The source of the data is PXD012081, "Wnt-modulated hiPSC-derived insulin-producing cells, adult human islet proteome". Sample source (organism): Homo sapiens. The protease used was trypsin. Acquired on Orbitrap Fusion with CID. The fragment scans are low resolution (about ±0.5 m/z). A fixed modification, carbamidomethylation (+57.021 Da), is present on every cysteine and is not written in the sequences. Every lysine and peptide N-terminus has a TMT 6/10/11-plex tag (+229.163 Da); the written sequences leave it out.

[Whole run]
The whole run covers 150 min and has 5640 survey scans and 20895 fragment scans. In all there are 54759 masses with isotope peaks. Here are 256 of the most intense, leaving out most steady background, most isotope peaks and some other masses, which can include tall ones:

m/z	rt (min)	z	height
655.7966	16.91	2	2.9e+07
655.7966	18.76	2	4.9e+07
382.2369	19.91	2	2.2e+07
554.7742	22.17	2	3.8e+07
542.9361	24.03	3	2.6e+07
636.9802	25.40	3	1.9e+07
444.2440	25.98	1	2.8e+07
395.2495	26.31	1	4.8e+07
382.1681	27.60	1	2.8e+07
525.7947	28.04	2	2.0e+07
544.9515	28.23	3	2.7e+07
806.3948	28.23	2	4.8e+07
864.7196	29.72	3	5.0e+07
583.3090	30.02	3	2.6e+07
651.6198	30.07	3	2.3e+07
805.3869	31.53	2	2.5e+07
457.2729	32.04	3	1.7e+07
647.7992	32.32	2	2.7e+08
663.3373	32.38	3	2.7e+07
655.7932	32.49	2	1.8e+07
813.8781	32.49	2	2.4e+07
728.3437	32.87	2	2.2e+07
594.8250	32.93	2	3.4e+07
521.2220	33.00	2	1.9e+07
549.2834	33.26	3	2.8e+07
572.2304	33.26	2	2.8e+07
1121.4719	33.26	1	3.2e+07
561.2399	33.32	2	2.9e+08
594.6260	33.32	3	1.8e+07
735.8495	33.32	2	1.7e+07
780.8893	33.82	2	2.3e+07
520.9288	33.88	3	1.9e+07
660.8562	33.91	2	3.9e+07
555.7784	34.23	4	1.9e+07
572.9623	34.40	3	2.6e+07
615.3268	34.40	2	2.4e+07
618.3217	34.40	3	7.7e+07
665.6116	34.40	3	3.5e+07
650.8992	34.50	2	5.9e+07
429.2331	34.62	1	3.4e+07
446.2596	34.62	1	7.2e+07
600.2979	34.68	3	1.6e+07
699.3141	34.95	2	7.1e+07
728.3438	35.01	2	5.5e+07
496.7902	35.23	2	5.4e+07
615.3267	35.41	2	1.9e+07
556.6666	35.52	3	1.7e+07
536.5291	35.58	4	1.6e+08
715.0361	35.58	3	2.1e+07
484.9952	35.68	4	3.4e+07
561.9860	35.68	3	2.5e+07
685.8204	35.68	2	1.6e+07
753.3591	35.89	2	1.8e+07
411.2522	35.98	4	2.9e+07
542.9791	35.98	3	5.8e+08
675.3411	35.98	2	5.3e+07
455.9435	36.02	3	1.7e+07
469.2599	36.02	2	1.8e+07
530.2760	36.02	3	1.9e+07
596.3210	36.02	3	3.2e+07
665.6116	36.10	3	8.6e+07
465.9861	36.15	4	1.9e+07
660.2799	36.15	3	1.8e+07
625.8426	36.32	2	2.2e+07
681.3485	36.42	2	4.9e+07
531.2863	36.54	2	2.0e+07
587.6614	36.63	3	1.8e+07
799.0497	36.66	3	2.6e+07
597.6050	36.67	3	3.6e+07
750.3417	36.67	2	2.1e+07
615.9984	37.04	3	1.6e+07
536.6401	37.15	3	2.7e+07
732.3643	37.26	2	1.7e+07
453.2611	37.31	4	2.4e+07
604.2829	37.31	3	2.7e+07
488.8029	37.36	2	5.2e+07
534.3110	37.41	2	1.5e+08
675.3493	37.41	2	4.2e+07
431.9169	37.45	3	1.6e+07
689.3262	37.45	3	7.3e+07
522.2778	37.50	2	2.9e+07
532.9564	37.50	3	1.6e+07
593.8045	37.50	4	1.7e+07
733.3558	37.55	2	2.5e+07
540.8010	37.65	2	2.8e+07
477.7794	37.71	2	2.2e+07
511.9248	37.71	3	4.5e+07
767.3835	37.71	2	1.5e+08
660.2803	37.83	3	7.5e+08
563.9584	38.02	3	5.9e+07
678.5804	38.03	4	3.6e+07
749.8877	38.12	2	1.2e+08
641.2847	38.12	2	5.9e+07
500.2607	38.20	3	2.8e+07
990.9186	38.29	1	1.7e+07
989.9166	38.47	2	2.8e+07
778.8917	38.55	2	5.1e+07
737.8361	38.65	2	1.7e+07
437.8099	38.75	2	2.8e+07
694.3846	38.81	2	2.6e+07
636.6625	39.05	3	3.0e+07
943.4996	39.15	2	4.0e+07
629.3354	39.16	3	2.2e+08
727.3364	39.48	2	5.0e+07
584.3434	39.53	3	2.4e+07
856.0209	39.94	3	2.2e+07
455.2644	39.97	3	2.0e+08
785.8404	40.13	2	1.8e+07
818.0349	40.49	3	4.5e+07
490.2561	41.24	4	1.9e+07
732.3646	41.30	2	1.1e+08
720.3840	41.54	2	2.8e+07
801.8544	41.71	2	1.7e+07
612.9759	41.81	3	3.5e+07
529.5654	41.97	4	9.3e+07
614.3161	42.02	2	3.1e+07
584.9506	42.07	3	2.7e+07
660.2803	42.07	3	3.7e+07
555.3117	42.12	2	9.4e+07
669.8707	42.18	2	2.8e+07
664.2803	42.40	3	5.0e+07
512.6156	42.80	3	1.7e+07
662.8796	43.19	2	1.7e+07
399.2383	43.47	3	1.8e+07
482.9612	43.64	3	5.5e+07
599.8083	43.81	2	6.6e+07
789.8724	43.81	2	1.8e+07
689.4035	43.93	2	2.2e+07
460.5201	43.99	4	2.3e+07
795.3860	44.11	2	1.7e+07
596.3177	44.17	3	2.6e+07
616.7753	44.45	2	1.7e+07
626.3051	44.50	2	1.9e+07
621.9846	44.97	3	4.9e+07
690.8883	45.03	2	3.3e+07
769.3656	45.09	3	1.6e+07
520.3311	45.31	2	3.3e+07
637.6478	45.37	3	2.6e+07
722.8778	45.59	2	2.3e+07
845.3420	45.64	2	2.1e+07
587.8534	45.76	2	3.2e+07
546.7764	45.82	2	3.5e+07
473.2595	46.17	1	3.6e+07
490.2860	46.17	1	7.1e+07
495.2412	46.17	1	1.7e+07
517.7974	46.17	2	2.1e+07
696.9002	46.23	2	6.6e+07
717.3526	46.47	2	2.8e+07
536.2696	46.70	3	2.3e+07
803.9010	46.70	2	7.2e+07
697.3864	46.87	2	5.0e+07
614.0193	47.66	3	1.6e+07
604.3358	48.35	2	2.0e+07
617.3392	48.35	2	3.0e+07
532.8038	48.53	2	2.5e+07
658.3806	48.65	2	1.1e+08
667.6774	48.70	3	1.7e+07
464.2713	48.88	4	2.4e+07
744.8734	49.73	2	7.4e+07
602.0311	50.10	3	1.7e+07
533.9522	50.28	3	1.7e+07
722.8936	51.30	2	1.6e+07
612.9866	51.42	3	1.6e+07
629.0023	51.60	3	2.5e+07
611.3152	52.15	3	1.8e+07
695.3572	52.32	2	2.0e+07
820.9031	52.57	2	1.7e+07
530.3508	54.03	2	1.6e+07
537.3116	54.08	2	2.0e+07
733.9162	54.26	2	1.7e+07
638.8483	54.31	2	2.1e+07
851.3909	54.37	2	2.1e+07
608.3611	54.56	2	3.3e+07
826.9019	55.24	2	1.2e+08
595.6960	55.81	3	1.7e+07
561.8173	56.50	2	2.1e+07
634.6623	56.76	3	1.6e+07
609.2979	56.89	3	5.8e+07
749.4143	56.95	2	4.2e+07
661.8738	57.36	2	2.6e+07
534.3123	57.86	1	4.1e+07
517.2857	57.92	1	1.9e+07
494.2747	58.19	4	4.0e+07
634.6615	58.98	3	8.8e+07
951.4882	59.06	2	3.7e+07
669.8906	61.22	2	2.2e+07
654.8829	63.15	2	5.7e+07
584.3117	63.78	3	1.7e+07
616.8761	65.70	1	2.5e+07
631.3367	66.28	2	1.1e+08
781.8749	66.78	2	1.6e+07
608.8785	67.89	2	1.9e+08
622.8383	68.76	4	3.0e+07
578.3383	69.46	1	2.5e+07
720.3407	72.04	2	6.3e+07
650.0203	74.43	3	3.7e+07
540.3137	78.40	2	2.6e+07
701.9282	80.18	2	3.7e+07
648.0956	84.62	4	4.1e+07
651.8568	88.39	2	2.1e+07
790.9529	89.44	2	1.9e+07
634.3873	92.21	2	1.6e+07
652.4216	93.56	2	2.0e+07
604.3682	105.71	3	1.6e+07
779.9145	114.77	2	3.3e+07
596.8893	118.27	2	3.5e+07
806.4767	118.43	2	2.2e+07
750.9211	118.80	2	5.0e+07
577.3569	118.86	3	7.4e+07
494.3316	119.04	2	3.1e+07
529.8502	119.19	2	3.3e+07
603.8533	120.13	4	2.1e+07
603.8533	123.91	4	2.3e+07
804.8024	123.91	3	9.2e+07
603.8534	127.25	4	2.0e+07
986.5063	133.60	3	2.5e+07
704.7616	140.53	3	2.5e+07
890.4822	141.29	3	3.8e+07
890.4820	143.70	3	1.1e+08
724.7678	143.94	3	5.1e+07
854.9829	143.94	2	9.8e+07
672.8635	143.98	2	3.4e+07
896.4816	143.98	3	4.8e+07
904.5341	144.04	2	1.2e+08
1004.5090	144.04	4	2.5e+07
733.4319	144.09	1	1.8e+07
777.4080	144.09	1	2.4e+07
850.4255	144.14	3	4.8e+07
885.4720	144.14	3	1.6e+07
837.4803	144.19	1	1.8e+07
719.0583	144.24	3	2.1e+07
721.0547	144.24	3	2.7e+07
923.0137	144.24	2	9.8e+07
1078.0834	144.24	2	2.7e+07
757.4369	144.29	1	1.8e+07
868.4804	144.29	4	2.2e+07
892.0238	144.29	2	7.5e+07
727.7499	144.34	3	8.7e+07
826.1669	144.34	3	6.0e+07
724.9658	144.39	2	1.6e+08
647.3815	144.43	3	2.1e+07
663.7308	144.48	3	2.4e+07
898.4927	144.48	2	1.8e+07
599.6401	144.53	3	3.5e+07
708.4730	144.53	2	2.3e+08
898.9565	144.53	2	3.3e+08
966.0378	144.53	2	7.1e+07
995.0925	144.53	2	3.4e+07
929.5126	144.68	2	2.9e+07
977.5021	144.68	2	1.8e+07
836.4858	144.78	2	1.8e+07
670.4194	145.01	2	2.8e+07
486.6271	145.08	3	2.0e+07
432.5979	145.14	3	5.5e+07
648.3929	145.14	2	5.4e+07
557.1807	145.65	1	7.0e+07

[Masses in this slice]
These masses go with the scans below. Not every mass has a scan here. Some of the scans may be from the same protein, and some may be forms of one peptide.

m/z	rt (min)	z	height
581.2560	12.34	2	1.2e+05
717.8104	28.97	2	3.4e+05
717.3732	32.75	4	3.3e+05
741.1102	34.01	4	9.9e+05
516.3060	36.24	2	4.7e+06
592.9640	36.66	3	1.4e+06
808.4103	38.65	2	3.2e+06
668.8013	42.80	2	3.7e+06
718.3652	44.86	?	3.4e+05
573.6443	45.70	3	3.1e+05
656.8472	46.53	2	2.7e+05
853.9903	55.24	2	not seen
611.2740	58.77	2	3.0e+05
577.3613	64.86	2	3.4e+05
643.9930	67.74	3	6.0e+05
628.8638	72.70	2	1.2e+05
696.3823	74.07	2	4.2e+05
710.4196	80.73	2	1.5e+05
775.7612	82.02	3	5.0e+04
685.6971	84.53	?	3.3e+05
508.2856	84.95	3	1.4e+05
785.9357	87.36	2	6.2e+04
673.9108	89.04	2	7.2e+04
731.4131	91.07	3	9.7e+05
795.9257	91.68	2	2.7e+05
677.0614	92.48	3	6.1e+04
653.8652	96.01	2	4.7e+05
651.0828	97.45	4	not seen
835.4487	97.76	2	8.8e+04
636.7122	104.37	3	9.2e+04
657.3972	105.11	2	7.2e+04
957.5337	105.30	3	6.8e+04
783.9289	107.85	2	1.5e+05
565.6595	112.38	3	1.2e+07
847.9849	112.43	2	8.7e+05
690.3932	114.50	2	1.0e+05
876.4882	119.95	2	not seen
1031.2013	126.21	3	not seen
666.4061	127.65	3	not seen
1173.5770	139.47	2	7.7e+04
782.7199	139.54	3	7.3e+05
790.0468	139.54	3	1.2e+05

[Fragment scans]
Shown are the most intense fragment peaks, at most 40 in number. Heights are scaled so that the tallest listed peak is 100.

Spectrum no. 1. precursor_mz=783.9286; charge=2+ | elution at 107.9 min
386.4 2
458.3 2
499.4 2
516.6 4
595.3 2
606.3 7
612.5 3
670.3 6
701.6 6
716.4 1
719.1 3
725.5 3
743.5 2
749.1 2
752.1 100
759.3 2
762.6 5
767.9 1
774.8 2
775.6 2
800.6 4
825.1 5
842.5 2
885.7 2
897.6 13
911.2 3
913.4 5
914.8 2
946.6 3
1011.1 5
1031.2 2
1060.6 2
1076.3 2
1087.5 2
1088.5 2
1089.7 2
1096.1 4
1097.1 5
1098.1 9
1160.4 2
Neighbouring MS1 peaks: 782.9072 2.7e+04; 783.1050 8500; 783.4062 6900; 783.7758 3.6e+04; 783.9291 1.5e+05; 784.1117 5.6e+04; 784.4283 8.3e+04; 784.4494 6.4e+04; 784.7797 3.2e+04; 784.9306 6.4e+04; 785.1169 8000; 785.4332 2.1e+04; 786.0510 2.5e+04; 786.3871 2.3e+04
Ion assignments: y5+ at 670.3, y7+ at 842.5, b3+ at 499.4, b4+ at 612.5, b5+ at 725.5, b7+ at 897.6
Peptide matches:
  GVLLLGDAYNM[Oxidation]R [0.90]

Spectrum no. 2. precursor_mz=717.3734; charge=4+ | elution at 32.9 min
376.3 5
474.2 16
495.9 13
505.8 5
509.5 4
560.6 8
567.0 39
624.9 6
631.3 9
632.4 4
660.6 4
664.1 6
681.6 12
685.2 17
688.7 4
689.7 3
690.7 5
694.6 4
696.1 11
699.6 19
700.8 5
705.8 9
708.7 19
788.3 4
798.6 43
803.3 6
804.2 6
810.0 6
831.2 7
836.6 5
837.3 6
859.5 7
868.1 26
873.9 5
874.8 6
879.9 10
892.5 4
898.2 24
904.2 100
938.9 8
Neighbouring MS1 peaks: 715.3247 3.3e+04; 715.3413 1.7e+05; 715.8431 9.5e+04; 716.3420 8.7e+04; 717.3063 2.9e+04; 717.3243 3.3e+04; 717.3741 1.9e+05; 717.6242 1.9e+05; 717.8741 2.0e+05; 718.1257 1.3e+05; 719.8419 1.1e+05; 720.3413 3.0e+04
Ion assignments: y1+ at 376.3, y5++ at 495.9, y6++ at 560.6, y7++ at 624.9, y12++ at 868.1, y16+++ at 798.6, b2+ at 474.2, b6++ at 567.0, b7++ at 631.3, b11++ at 810.0, b13++ at 938.9
Peptide matches:
  EDGKEDEGGNEEEAGKEK [0.99]

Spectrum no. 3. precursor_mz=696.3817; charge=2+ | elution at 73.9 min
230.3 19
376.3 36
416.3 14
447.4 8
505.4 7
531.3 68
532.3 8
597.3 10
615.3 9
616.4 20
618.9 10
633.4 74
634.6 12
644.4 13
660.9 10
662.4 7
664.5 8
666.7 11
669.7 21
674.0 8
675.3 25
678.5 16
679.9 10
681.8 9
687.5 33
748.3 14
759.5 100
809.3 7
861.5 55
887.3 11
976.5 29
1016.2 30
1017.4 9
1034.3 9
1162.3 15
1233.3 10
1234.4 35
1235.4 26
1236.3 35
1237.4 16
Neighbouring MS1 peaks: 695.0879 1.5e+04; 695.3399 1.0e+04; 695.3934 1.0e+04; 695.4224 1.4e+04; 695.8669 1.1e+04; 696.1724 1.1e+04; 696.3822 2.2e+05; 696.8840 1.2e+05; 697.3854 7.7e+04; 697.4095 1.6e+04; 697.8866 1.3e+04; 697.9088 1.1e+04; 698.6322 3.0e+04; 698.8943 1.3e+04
Ion assignments: y1+ at 376.3, y2+ at 505.4, y3+ at 633.4, y4+ at 748.3, y5+ at 861.5, y6+ at 976.5, b1+ at 416.3, b2+ at 531.3, b3+ at 644.4, b4+ at 759.5, a3+ or y3-NH3+ at 616.4, prec-H2O++ at 687.5, b2+ isotope at 532.3
Peptide matches:
  WDLDQEK [0.99]

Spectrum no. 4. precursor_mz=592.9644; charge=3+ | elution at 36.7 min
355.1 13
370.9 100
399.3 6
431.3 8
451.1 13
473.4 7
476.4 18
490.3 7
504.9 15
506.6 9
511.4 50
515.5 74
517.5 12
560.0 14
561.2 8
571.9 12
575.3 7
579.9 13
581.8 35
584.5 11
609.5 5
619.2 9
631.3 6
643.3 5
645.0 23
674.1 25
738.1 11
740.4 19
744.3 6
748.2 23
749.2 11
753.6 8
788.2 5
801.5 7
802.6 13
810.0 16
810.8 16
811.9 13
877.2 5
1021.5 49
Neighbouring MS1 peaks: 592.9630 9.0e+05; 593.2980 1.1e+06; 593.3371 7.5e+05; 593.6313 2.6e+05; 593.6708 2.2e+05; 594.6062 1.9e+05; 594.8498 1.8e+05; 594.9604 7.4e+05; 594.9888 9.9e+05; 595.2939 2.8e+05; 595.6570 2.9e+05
Ion assignments: y3+ at 431.3, y5+ at 631.3, y6+ at 744.3, y7++ at 451.1, y8++ at 515.5, y9++ at 579.9, b2+ at 490.3, b3+ at 619.2, b4+ at 748.2, b6++ at 517.5, b8++ at 609.5, b9++ at 674.1, b10++ at 738.1, b4+ isotope at 749.2
Peptide matches:
  MEEEERLAEQQR [0.99]

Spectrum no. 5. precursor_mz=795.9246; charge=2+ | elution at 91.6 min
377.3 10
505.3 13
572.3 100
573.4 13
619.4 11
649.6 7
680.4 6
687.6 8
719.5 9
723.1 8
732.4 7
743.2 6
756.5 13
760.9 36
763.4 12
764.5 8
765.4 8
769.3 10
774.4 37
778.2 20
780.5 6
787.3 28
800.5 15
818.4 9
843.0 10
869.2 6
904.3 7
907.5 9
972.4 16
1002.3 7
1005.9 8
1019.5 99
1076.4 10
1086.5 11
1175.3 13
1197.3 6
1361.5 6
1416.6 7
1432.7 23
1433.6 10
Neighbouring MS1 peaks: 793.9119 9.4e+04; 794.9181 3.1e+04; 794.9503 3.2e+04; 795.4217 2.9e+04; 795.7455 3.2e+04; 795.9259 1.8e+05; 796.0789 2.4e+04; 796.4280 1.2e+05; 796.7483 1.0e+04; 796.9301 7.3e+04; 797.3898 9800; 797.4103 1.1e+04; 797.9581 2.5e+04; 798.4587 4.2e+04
Ion assignments: y5+ at 572.3, y7+ at 800.5, y9+ at 972.4, y10+ at 1086.5, b1+ at 377.3, b2+ at 505.3, b3+ at 619.4, b6+ at 904.3, b7+ at 1019.5, b8+ at 1076.4, b11+ at 1416.6, b5-NH3+ at 774.4, b7-NH3+ at 1002.3, a5+ at 763.4, y5+ isotope at 573.4
Peptide matches:
  FQNGDIDGVLQR [0.99]

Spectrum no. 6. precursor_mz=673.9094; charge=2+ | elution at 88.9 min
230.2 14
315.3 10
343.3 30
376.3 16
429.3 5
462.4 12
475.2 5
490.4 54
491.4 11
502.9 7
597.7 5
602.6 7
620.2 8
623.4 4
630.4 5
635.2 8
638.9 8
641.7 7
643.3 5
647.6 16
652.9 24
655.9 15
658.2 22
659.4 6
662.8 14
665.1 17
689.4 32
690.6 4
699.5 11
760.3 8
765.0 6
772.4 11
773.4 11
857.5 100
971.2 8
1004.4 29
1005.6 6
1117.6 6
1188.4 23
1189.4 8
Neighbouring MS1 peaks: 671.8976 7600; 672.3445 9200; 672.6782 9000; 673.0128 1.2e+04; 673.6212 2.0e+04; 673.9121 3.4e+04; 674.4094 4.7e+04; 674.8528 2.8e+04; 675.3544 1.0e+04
Ion assignments: y1+ at 376.3, y4+ at 689.4, y5+ at 760.3, y6+ at 857.5, y6++ at 429.3, y7++ at 502.9, b1+ at 343.3, b2+ at 490.4, a1+ at 315.3, a2+ at 462.4, a4+ at 630.4, prec-H2O++ at 665.1, b2+ isotope at 491.4, y4+ isotope at 690.6
Peptide matches:
  LFPAPSEK [0.98]

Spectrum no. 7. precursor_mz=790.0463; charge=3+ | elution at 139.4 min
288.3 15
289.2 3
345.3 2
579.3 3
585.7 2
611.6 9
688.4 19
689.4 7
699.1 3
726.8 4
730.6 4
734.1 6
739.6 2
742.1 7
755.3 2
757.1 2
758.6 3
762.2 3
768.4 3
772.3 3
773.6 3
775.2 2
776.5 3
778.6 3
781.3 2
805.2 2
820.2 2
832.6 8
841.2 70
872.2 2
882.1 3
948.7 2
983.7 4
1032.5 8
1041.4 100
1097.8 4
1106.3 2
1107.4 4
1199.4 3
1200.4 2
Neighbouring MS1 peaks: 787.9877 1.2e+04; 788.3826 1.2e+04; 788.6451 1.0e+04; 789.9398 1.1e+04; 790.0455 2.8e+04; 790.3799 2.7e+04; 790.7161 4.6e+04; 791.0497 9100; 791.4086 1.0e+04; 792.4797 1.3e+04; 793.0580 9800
Ion assignments: no assignments
Peptide matches: no peptide assigned

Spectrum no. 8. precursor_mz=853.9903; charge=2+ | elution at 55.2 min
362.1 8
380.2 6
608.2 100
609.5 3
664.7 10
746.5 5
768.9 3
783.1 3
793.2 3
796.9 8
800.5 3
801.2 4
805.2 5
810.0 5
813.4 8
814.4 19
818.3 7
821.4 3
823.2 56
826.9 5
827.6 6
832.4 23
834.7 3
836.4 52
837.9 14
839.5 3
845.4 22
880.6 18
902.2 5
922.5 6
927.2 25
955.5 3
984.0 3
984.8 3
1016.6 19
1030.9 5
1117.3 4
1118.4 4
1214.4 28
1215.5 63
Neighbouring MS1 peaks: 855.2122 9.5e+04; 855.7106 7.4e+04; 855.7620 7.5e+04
Ion assignments: no assignments
Peptide matches: no peptide assigned

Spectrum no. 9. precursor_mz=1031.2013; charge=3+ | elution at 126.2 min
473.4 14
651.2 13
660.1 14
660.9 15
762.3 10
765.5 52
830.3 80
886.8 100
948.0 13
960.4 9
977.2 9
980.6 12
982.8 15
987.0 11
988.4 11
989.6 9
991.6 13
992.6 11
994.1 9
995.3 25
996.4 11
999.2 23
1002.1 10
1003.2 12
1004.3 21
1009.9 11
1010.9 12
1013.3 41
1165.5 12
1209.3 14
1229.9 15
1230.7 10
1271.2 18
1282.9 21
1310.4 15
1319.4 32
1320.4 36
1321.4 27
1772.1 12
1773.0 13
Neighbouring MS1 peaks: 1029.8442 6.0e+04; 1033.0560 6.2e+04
Ion assignments: y2+ at 473.4, y4+ at 762.3, y8+ at 1319.4, y14++ at 995.3, b8++ at 651.2, b10++ at 765.5, b11++ at 830.3, b12+ at 1772.1, b12++ at 886.8, b16++ at 1165.5, b17++ at 1229.9, b12+ isotope at 1773.0
Peptide matches:
  IKESEGVVNDELPNCWECPK via the M+1 peak [0.85]
  IKESEGVVNDELPN[Deamidated]CWECPK [0.10]

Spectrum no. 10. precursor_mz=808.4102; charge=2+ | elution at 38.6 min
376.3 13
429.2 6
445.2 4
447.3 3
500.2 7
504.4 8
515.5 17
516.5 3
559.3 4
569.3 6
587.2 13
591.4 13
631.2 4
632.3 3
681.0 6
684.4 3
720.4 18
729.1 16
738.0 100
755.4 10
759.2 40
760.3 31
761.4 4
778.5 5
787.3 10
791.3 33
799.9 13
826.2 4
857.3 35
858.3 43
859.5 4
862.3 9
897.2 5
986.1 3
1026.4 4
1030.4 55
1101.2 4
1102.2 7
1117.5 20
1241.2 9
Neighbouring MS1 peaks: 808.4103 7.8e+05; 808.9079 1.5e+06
Ion assignments: y5+ at 631.2, y6+ at 760.3, y7+ at 857.3, y7++ at 429.2, b5+ at 759.2, y4-NH3+ at 500.2, y6+ isotope at 761.4
Peptide matches:
  AVDEDPENQTLR [0.90]

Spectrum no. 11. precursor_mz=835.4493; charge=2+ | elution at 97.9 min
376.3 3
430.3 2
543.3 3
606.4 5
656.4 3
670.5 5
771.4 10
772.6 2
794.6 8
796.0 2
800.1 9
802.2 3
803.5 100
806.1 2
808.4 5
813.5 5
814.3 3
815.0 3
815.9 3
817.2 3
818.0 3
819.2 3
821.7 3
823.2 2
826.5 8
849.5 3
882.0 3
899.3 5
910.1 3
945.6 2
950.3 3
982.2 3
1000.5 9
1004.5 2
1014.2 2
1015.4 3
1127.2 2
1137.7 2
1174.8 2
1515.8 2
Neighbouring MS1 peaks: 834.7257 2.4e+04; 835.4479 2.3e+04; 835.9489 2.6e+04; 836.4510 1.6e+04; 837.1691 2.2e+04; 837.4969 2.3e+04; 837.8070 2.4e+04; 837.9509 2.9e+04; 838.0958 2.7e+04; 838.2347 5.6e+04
Ion assignments: y1+ at 376.3, y3+ at 670.5, y5+ at 899.3, b2+ at 430.3, b3+ at 543.3, b4+ at 656.4, b5+ at 771.4, b7+ at 1000.5, prec-H2O++ at 826.5
Peptide matches:
  EAILDNDFM[Oxidation]K [0.99]

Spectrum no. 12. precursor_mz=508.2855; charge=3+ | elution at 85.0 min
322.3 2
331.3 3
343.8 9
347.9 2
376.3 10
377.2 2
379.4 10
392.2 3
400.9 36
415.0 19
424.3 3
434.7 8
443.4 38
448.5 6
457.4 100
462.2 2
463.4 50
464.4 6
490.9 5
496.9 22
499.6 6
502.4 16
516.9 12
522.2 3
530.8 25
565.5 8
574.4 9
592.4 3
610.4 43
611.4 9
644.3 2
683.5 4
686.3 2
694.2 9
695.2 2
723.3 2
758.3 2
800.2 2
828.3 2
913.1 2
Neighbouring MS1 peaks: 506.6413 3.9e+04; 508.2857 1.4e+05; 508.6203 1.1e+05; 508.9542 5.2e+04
Ion assignments: y1+ at 376.3, y2+ at 463.4, y3+ at 610.4, b2+ at 424.3, b4+ at 686.3, b4++ at 343.8, b5+ at 800.2, b5++ at 400.9, b6++ at 457.4, b7++ at 530.8, b8++ at 574.4, y3-H2O+ at 592.4, prec-H2O+++ at 502.4, y1+ isotope at 377.2, y2+ isotope at 464.4, y3+ isotope at 611.4
Peptide matches:
  GHFDNLFSK [0.99]

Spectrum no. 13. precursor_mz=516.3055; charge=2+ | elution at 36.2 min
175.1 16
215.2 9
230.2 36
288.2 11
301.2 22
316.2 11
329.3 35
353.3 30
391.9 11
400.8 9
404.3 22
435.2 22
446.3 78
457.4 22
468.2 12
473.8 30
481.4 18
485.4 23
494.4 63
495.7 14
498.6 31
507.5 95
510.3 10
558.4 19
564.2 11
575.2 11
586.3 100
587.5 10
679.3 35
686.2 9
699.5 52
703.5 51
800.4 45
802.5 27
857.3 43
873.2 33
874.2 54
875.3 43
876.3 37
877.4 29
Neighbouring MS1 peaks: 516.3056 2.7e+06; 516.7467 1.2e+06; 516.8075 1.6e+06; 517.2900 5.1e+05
Ion assignments: y1+ at 175.1, y4+ at 446.3, y5+ at 575.2, y5++ at 288.2, y6+ at 703.5, b1+ at 329.3, b2+ at 457.4, b3+ at 586.3, b4+ at 699.5, b5+ at 800.4, y3-NH3+ at 316.2, a1+ at 301.2, a3+ or y5-NH3+ at 558.4, prec-H2O++ at 507.5, b3+ isotope at 587.5
Peptide matches:
  VQELTGR [0.99]

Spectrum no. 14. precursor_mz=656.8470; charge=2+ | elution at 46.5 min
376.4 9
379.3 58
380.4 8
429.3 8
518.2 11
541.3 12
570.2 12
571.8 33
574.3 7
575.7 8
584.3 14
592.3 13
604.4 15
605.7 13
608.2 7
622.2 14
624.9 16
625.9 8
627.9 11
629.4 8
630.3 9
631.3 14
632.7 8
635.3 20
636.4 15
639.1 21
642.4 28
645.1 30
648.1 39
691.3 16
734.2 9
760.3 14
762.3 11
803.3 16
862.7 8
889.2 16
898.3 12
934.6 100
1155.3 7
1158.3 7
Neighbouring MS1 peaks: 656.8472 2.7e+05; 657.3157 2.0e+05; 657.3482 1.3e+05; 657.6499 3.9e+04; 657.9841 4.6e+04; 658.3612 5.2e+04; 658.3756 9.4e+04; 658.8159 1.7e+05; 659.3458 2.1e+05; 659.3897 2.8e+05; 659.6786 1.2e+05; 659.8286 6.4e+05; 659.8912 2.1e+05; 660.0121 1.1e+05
Ion assignments: y3+ at 379.3, y6+ at 622.2, b2+ at 429.3, b3+ at 592.3, b4+ at 691.3, b5+ at 762.3, b7+ at 934.6, b3-H2O+ at 574.3, prec-H2O++ at 648.1, y3+ isotope at 380.4
Peptide matches:
  AQYVAGN[Deamidated]GFR [0.98]

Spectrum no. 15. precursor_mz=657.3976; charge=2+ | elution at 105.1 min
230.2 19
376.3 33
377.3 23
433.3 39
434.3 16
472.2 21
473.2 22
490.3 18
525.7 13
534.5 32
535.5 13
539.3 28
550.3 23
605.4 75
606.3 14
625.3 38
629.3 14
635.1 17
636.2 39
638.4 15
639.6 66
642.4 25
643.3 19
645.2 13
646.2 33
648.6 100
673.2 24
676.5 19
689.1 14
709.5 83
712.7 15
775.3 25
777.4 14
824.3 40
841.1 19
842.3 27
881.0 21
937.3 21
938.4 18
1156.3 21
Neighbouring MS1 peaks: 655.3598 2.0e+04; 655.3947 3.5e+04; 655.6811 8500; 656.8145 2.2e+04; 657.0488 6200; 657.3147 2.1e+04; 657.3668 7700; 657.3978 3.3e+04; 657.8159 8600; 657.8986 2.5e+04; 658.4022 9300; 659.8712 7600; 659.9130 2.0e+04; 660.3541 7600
Ion assignments: y1+ at 376.3, y2+ at 539.3, y3+ at 638.4, y4+ at 709.5, y5+ at 824.3, b1+ at 377.3, b2+ at 490.3, b3+ at 605.4, b4+ at 676.5, prec-H2O++ at 648.6, b3+ isotope at 606.3
Peptide matches:
  FIDAVYK [0.99]

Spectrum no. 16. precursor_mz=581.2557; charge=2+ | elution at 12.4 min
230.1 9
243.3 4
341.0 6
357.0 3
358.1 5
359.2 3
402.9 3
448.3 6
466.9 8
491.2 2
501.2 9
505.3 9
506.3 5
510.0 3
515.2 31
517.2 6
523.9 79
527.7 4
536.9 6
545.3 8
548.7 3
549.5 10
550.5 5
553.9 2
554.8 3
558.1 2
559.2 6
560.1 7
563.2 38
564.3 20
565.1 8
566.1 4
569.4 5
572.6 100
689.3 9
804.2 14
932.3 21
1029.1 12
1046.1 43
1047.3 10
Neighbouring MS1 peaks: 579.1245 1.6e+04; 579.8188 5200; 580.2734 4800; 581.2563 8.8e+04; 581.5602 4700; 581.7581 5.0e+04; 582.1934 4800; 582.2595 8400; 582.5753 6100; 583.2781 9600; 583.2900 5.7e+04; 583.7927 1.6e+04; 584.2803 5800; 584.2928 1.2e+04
Ion assignments: y2+ at 230.1, y3+ at 358.1, y5+ at 560.1, b2+ at 505.3, b4+ at 689.3, b5+ at 804.2, b6+ at 932.3, b7+ at 1046.1, y3-NH3+ at 341.0, prec-H2O++ at 572.6, b7+ isotope at 1047.3
Peptide matches:
  CDPSDQNP [0.99]

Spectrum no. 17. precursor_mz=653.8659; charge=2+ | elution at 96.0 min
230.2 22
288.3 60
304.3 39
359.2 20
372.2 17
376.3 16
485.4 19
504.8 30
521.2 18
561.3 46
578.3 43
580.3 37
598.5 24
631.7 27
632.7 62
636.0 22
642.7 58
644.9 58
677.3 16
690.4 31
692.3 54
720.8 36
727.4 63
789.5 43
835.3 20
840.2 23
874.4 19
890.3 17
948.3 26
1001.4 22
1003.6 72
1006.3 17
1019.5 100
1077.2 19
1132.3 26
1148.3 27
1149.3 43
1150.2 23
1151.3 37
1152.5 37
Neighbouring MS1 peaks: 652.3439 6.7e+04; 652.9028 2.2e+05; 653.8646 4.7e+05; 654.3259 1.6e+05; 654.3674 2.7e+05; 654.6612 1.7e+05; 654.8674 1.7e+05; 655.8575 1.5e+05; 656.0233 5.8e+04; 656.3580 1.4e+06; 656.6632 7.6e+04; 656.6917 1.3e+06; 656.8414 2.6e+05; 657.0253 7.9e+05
Ion assignments: y2+ at 304.3, y4+ at 580.3, b2+ at 372.2, b3+ at 485.4, b4+ at 598.5, b5+ at 727.4, b6+ at 874.4, b7+ at 1003.6, prec-H2O++ at 644.9
Peptide matches:
  AALLEFEER [0.99]

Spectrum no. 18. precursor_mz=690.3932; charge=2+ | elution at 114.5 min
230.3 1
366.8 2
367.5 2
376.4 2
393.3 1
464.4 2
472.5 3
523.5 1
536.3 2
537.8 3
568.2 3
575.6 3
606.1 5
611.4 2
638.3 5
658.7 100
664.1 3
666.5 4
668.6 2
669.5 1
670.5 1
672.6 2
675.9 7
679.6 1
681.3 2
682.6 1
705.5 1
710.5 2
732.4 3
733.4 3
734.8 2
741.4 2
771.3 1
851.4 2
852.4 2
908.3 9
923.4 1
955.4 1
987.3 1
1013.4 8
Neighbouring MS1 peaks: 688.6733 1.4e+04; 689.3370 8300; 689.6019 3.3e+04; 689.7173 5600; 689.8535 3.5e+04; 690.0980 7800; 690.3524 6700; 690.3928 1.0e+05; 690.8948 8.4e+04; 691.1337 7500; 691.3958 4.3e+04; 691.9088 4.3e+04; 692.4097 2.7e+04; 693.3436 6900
Ion assignments: b3+ at 611.4, b4+ at 710.5
Peptide matches:
  YAFVM[Oxidation]FK [0.90]

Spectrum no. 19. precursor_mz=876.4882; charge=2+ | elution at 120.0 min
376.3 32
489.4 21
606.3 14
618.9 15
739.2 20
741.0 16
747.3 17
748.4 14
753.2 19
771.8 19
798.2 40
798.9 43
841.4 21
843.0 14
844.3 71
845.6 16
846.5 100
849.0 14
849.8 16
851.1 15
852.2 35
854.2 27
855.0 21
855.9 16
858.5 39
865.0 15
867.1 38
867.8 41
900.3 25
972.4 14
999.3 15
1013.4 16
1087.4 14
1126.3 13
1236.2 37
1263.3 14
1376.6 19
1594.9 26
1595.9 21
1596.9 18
Ion assignments: y1+ at 376.3, y3+ at 606.3, y4+ at 753.2, y5+ at 900.3, y6+ at 1013.4, b5+ at 739.2, b6+ at 852.2, b7+ at 999.3, b10+ at 1376.6, prec-H2O++ at 867.8
Peptide matches:
  TGSTYIFFTEK [0.98]

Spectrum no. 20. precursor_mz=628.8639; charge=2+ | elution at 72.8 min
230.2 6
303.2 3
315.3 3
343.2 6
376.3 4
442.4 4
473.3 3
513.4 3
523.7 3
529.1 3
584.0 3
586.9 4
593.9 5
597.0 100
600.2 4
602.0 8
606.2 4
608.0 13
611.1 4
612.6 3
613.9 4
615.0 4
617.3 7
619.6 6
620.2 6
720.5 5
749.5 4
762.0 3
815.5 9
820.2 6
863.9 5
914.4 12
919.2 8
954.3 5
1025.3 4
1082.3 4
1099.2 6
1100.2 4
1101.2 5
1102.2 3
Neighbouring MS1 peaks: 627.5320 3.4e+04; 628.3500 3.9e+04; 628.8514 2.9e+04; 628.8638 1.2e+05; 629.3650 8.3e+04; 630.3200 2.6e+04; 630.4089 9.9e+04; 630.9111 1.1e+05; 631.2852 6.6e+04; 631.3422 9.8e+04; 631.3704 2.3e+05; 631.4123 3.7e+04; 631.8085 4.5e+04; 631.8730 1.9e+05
Ion assignments: y7+ at 815.5, y8+ at 914.4, b1+ at 343.2, b2+ at 442.4, b5+ at 749.5, b6+ at 820.2, b7+ at 919.2, b8+ at 1082.3
Peptide matches:
  LVGYSAVYR [0.99]

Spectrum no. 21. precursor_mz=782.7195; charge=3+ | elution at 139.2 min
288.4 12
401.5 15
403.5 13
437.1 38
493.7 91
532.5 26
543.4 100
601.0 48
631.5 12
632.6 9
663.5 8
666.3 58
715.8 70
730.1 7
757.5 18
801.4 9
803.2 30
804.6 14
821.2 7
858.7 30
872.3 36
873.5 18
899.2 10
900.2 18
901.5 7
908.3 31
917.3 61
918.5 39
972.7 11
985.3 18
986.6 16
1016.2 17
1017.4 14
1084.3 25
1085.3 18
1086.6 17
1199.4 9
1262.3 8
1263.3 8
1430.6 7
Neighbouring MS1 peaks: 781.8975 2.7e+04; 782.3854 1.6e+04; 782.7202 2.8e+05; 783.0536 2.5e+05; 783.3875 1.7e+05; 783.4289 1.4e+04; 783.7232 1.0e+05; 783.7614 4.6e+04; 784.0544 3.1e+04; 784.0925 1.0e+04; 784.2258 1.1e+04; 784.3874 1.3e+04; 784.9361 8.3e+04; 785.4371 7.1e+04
Ion assignments: y7+ at 803.2, y8+ at 917.3, y9+ at 1016.2, y11+ at 1262.3, b3+ at 601.0, b4+ at 730.1, b5+ at 801.4, b6+ at 872.3, b7+ at 985.3, b8+ at 1084.3, b9+ at 1199.4, b11++ at 715.8, b14++ at 858.7, b15++ at 908.3, b16++ at 972.7, b18++ at 1086.6, y8-NH3+ at 900.2, y11++ or y5+ at 631.5, y8-H2O+ or b15-H2O++ at 899.2, b8+ isotope at 1085.3, y11+ isotope at 1263.3
Peptide matches:
  DQQEAALVDMVNDGVEDLR [0.99]

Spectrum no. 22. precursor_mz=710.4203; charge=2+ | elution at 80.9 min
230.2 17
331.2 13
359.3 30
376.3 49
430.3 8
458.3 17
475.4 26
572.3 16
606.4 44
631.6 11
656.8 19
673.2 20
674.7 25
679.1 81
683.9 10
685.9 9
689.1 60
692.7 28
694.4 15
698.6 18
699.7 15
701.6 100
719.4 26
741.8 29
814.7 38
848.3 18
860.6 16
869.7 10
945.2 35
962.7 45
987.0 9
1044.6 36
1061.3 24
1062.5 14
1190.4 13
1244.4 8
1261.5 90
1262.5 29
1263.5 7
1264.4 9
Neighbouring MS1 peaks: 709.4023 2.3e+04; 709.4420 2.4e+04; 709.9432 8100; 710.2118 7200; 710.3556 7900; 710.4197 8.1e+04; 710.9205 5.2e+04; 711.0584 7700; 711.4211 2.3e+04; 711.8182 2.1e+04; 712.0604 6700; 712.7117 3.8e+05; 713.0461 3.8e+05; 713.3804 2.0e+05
Ion assignments: y1+ at 376.3, y2+ at 475.4, y3+ at 606.4, y4+ at 719.4, y5+ at 848.3, y6+ at 962.7, b1+ at 359.3, b2+ at 458.3, b3+ at 572.3, b5+ at 814.7, b7+ at 1044.6, a1+ at 331.2, a2+ at 430.3, prec-H2O++ at 701.6
Peptide matches:
  EVNEIMVK [0.99]

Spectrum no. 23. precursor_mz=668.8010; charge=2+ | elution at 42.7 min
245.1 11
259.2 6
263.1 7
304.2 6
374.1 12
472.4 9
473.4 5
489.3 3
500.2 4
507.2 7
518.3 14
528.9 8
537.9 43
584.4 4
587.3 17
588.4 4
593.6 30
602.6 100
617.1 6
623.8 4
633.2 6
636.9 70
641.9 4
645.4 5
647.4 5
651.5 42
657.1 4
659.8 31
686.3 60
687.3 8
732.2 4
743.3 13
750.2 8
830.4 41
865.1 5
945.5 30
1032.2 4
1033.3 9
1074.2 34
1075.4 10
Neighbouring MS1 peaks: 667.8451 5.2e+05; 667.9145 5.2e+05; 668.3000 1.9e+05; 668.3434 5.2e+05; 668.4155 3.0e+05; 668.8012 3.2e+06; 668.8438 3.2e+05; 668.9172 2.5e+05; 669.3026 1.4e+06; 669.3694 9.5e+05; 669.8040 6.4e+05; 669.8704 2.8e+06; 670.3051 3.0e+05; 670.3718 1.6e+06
Ion assignments: y2+ at 263.1, y4+ at 507.2, y6+ at 651.5, y7+ at 750.2, y8+ at 865.1, b2+ at 472.4, b3+ at 587.3, b4+ at 686.3, b5+ at 743.3, b6+ at 830.4, b7+ at 945.5, y2-H2O+ at 245.1, y3-H2O+ at 374.1, y6-H2O+ at 633.2, y7-H2O+ at 732.2, prec-H2O++ at 659.8, b3+ isotope at 588.4, b4+ isotope at 687.3
Peptide matches:
  IEDVGSDEED [0.99]

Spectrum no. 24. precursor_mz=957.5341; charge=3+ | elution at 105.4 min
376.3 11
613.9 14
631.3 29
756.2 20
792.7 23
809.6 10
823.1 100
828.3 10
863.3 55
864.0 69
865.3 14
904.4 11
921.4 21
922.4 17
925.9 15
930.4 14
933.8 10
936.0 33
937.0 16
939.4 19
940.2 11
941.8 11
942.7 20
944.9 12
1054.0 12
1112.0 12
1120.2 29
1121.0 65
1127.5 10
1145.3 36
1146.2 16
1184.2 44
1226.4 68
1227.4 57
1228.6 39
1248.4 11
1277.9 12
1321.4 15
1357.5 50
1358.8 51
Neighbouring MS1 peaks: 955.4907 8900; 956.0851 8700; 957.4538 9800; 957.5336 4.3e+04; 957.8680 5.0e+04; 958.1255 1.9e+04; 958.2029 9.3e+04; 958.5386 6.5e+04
Ion assignments: y1+ at 376.3, y5+ at 865.3, y8+ at 1226.4, y8++ at 613.9, y10++ at 828.3, y11++ at 863.3, y16++ at 1121.0, y19++ at 1277.9, b4+ at 631.3, b9+ at 1145.3, b12++ at 823.1, b16++ at 1054.0, b17++ at 1127.5, b19++ at 1248.4, b18++ or y17++ at 1184.2, b9+ isotope at 1146.2, y8+ isotope at 1227.4
Peptide matches:
  SVSQPSNTDAAKPTYTFLQK [0.99]

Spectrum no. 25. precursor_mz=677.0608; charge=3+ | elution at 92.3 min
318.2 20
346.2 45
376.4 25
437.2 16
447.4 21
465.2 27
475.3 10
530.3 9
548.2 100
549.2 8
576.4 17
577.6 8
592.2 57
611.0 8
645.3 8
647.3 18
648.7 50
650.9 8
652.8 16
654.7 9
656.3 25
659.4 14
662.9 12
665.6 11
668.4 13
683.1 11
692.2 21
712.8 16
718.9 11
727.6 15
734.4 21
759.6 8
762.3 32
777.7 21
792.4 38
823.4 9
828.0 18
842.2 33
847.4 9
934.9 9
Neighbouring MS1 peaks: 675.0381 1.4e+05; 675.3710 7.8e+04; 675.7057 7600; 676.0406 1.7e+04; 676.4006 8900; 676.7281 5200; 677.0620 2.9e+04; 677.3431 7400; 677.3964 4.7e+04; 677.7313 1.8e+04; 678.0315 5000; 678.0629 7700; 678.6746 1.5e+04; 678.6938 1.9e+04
Ion assignments: y1+ at 376.4, y2+ at 447.4, y3+ at 576.4, y4+ at 647.3, y5+ at 734.4, y6+ at 847.4, b8++ at 592.2, b9++ at 648.7, b10++ at 692.2, b11++ at 727.6, b12++ at 792.4, b10-H2O++ at 683.1, y3+ isotope at 577.6
Peptide matches:
  RNIPETLELSAEAK [0.90]

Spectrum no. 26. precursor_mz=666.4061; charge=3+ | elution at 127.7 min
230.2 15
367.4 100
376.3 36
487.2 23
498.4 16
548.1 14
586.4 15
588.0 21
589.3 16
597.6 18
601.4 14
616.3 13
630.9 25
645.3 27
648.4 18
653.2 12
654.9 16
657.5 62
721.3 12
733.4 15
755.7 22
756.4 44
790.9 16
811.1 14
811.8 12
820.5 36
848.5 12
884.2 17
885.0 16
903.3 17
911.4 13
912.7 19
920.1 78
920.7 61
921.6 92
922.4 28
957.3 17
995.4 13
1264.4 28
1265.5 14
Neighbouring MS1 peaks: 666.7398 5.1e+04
Ion assignments: y1+ at 376.3, y2+ at 733.4, y2++ at 367.4, y3+ at 848.5, y4+ at 995.4, y5++ at 548.1, y10++ at 820.5, b2+ at 487.2, b3+ at 586.4, b4+ at 657.5, b6+ at 903.3, b9+ at 1264.4, y4++ or y9-H2O+++ at 498.4, b5+ or y9++ at 756.4, b9+ isotope at 1265.5
Peptide matches:
  QEVAVFVFDKK [0.99]

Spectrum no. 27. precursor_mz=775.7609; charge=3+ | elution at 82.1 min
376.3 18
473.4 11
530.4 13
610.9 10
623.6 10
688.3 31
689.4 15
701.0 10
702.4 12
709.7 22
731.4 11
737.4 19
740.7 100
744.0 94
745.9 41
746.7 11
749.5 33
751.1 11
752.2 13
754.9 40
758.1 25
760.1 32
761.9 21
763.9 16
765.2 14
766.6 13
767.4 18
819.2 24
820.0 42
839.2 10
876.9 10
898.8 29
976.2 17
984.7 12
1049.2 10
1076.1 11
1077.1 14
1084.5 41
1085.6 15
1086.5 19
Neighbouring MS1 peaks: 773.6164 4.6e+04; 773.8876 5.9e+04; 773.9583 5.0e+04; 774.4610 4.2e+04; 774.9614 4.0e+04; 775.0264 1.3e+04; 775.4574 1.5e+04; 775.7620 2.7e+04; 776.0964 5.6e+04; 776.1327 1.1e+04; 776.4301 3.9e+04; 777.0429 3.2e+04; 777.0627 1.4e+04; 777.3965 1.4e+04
Ion assignments: y1+ at 376.3, y2+ at 473.4, y3+ at 530.4, y9++ at 745.9, y10++ at 820.0, y11++ at 876.9, y13++ at 984.7, b4+ at 688.3, b11++ at 898.8, b8-H2O++ at 701.0, b4+ isotope at 689.4
Peptide matches:
  QQSDFPKETFEGPK [0.99]

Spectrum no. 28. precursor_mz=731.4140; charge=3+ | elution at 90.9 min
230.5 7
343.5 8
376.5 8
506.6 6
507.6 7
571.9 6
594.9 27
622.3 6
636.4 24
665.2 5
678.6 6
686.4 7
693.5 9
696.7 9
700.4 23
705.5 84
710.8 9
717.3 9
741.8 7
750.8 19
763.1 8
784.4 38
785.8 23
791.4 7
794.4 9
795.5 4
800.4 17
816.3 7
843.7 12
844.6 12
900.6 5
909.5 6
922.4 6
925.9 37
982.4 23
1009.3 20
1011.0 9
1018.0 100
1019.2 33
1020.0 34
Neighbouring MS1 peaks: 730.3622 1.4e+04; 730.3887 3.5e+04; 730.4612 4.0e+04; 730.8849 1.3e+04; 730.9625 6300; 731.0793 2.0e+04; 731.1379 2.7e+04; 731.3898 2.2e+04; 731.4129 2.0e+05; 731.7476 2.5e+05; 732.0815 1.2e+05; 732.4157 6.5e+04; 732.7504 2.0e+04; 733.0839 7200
Ion assignments: y1+ at 376.5, y2+ at 507.6, y4+ at 693.5, y5+ at 794.4, y11++ at 925.9, b1+ at 343.5, b2+ at 506.6, b4+ at 784.4, b8++ at 750.8, b9++ at 800.4, b10++ at 843.7, y5+ isotope at 795.5
Peptide matches:
  LYYDKEQTVSMK [0.99]

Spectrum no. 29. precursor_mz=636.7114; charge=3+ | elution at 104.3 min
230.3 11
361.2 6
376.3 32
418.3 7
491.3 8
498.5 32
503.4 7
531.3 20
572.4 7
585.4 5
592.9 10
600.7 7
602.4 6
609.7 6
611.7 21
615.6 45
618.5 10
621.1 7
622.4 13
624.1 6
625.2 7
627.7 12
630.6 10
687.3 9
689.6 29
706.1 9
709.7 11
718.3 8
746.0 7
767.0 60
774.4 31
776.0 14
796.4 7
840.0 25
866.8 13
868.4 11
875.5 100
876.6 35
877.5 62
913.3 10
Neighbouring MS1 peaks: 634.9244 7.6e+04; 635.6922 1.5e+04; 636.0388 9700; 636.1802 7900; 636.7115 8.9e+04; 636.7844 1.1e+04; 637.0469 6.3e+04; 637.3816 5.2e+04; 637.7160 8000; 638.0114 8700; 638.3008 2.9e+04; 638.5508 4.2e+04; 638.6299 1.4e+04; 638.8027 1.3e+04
Ion assignments: y1+ at 376.3, y2+ at 491.3, y4++ at 498.5, y6++ at 611.7, y8++ at 689.6, y9++ at 746.0, y10++ at 774.4, b1+ at 361.2, b2+ at 418.3, b3+ at 531.3, b5+ at 687.3, b9++ at 709.7, b10++ at 767.0, a3+ at 503.4
Peptide matches:
  MGIVGPEFKDK [0.99]

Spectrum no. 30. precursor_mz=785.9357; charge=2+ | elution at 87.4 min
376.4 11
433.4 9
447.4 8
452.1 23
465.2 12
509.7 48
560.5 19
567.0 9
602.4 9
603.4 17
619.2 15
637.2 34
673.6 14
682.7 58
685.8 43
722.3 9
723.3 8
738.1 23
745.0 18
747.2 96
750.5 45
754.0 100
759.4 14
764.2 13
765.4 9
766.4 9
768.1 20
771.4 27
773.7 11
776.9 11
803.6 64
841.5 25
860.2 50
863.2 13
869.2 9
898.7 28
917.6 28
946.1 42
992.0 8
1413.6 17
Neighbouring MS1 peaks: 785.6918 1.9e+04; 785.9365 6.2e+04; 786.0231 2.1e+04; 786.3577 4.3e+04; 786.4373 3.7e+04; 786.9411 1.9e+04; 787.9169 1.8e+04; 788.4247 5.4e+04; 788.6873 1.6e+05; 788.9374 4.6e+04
Ion assignments: y1+ at 376.4, y2+ at 433.4, y4+ at 603.4, b6+ at 869.2, y6-H2O+ at 771.4, prec-H2O++ at 776.9
Peptide matches:
  SFSACSVGLGK [0.70]
  other [0.30]

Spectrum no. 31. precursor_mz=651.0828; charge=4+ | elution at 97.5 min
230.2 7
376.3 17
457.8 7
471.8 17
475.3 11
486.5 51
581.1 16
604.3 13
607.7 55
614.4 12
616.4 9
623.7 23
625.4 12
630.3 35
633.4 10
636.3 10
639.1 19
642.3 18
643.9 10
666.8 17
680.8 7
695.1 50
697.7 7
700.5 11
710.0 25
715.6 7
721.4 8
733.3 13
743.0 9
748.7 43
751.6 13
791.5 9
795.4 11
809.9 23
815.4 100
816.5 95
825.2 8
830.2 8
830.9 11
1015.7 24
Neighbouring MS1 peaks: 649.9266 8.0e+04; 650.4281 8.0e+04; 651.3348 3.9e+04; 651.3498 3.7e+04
Ion assignments: y1+ at 376.3, y2+ at 475.3, y3+ at 604.3, y4+ at 733.3, y6++ at 486.5, y8++ at 607.7, y10++ at 721.4, y12++ at 830.2, y16++ at 1015.7, y18+++ at 748.7, b7++ at 471.8, b9++ at 581.1, b10++ at 630.3, b11++ at 695.1, b12++ at 751.6, y4-H2O+ at 715.6, b6-H2O+ or y11++ at 795.4
Peptide matches:
  EGRPSGEAFVELESEEEVK and a sodium ion in place of a proton (+21.982 Da), position not fixed by the fragments [0.90]

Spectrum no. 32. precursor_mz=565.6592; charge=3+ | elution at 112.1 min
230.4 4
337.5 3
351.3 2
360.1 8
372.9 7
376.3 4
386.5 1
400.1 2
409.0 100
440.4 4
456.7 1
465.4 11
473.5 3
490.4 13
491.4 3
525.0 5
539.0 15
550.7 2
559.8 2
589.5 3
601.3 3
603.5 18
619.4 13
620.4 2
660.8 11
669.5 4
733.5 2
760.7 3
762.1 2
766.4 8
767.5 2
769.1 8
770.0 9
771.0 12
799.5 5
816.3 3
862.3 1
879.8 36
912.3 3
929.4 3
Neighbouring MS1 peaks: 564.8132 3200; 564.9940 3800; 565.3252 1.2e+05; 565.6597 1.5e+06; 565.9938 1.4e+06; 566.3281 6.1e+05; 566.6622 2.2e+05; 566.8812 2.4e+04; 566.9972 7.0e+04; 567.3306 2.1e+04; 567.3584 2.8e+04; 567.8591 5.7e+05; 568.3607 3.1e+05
Ion assignments: y1+ at 376.3, y2+ at 490.4, y3+ at 619.4, y4+ at 766.4, y5+ at 879.8, b5++ at 409.0, b6+ at 929.4, b6++ at 465.4, b7++ at 539.0, b8++ at 603.5, b9++ at 660.8, y3-H2O+ at 601.3, b5-NH3+ at 799.5, y2+ isotope at 491.4, y3+ isotope at 620.4, y4+ isotope at 767.5
Peptide matches:
  RAPFDLFENK [0.99]

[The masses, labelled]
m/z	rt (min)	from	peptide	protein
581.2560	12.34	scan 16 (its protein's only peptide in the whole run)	CDPSDQNP	SORD (rests on one peptide)
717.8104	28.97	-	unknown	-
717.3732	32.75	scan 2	EDGKEDEGGNEEEAGKEK	HMGN5
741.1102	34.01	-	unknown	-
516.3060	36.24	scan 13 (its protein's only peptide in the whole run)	VQELTGR	GALE (rests on one peptide)
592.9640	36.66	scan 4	MEEEERLAEQQR	PLEC
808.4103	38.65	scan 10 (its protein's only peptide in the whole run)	AVDEDPENQTLR	KIFAP3 (rests on one peptide)
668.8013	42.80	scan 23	IEDVGSDEED	HSP90AB1 (or a close relative)
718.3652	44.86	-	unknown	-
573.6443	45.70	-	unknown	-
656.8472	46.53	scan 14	AQYVAGN[Deamidated]GFR	ANAPC4
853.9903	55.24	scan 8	unknown	-
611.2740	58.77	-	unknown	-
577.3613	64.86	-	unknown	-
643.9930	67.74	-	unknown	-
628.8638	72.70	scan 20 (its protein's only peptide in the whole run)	LVGYSAVYR	SERINC5 (rests on one peptide)
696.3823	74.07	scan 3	WDLDQEK	EVPL
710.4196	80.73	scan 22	EVNEIMVK	ALDH1L2
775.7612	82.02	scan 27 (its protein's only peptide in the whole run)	QQSDFPKETFEGPK	DHX40 (rests on one peptide)
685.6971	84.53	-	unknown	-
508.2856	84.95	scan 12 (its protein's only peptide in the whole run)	GHFDNLFSK	MIS12 (rests on one peptide)
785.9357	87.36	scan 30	SFSACSVGLGK (uncertain)	-
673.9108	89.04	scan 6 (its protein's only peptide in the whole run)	LFPAPSEK	SCG3 (rests on one peptide)
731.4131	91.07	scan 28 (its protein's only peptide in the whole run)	LYYDKEQTVSMK	CA4 (rests on one peptide)
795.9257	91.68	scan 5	FQNGDIDGVLQR	ALDH1L2
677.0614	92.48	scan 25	RNIPETLELSAEAK	RBM33
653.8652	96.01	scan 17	AALLEFEER	RBM33
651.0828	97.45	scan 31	EGRPSGEAFVELESEEEVK with a sodium ion in place of a proton (+21.982 Da) (unlocalised)	HNRNPH2
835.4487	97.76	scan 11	EAILDNDFM[Oxidation]K	PRKG1
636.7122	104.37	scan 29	MGIVGPEFKDK	PLEC
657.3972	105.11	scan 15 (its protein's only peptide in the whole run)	FIDAVYK	CEP44 (rests on one peptide)
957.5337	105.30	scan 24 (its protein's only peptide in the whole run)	SVSQPSNTDAAKPTYTFLQK	SENP7 (rests on one peptide)
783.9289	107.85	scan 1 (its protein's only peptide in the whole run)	GVLLLGDAYNM[Oxidation]R	SQLE (rests on one peptide)
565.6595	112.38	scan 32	RAPFDLFENK	HSP90AB1 (or a close relative)
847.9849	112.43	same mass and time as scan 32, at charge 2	RAPFDLFENK	HSP90AB1 (or a close relative)
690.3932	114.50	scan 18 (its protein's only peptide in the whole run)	YAFVM[Oxidation]FK	RBM12B (rests on one peptide)
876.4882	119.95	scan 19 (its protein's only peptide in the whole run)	TGSTYIFFTEK	PDGFRL (rests on one peptide)
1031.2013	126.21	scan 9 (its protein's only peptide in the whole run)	IKESEGVVNDELPNCWECPK via the M+1 peak	KDM2B (rests on one peptide)
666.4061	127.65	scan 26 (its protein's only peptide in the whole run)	QEVAVFVFDKK	SCYL2 (rests on one peptide)
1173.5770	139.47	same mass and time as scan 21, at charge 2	DQQEAALVDMVNDGVEDLR	GSTP1
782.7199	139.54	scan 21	DQQEAALVDMVNDGVEDLR	GSTP1
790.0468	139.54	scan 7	unknown	-

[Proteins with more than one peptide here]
- Scans 4 and 29: 2 peptides of Plectin (PLEC, Q15149). These scans cover residues 1481-1492 and 4130-4140 of its 4684 residues.
- Scans 5 and 22: 2 peptides of Mitochondrial 10-formyltetrahydrofolate dehydrogenase (ALDH1L2, Q3SY69). These scans cover residues 433-440 and 836-847 of its 923 residues.
- Scans 17 and 25: 2 peptides of RNA-binding protein 33 (RBM33, Q96EV2). These scans cover residues 240-262 of its 1170 residues.
- Scans 23 and 32: 2 peptides of Heat shock protein HSP 90-beta (HSP90AB1, P08238). These scans cover residues 250-259 and 338-347 of its 724 residues. Each could also come from a close relative.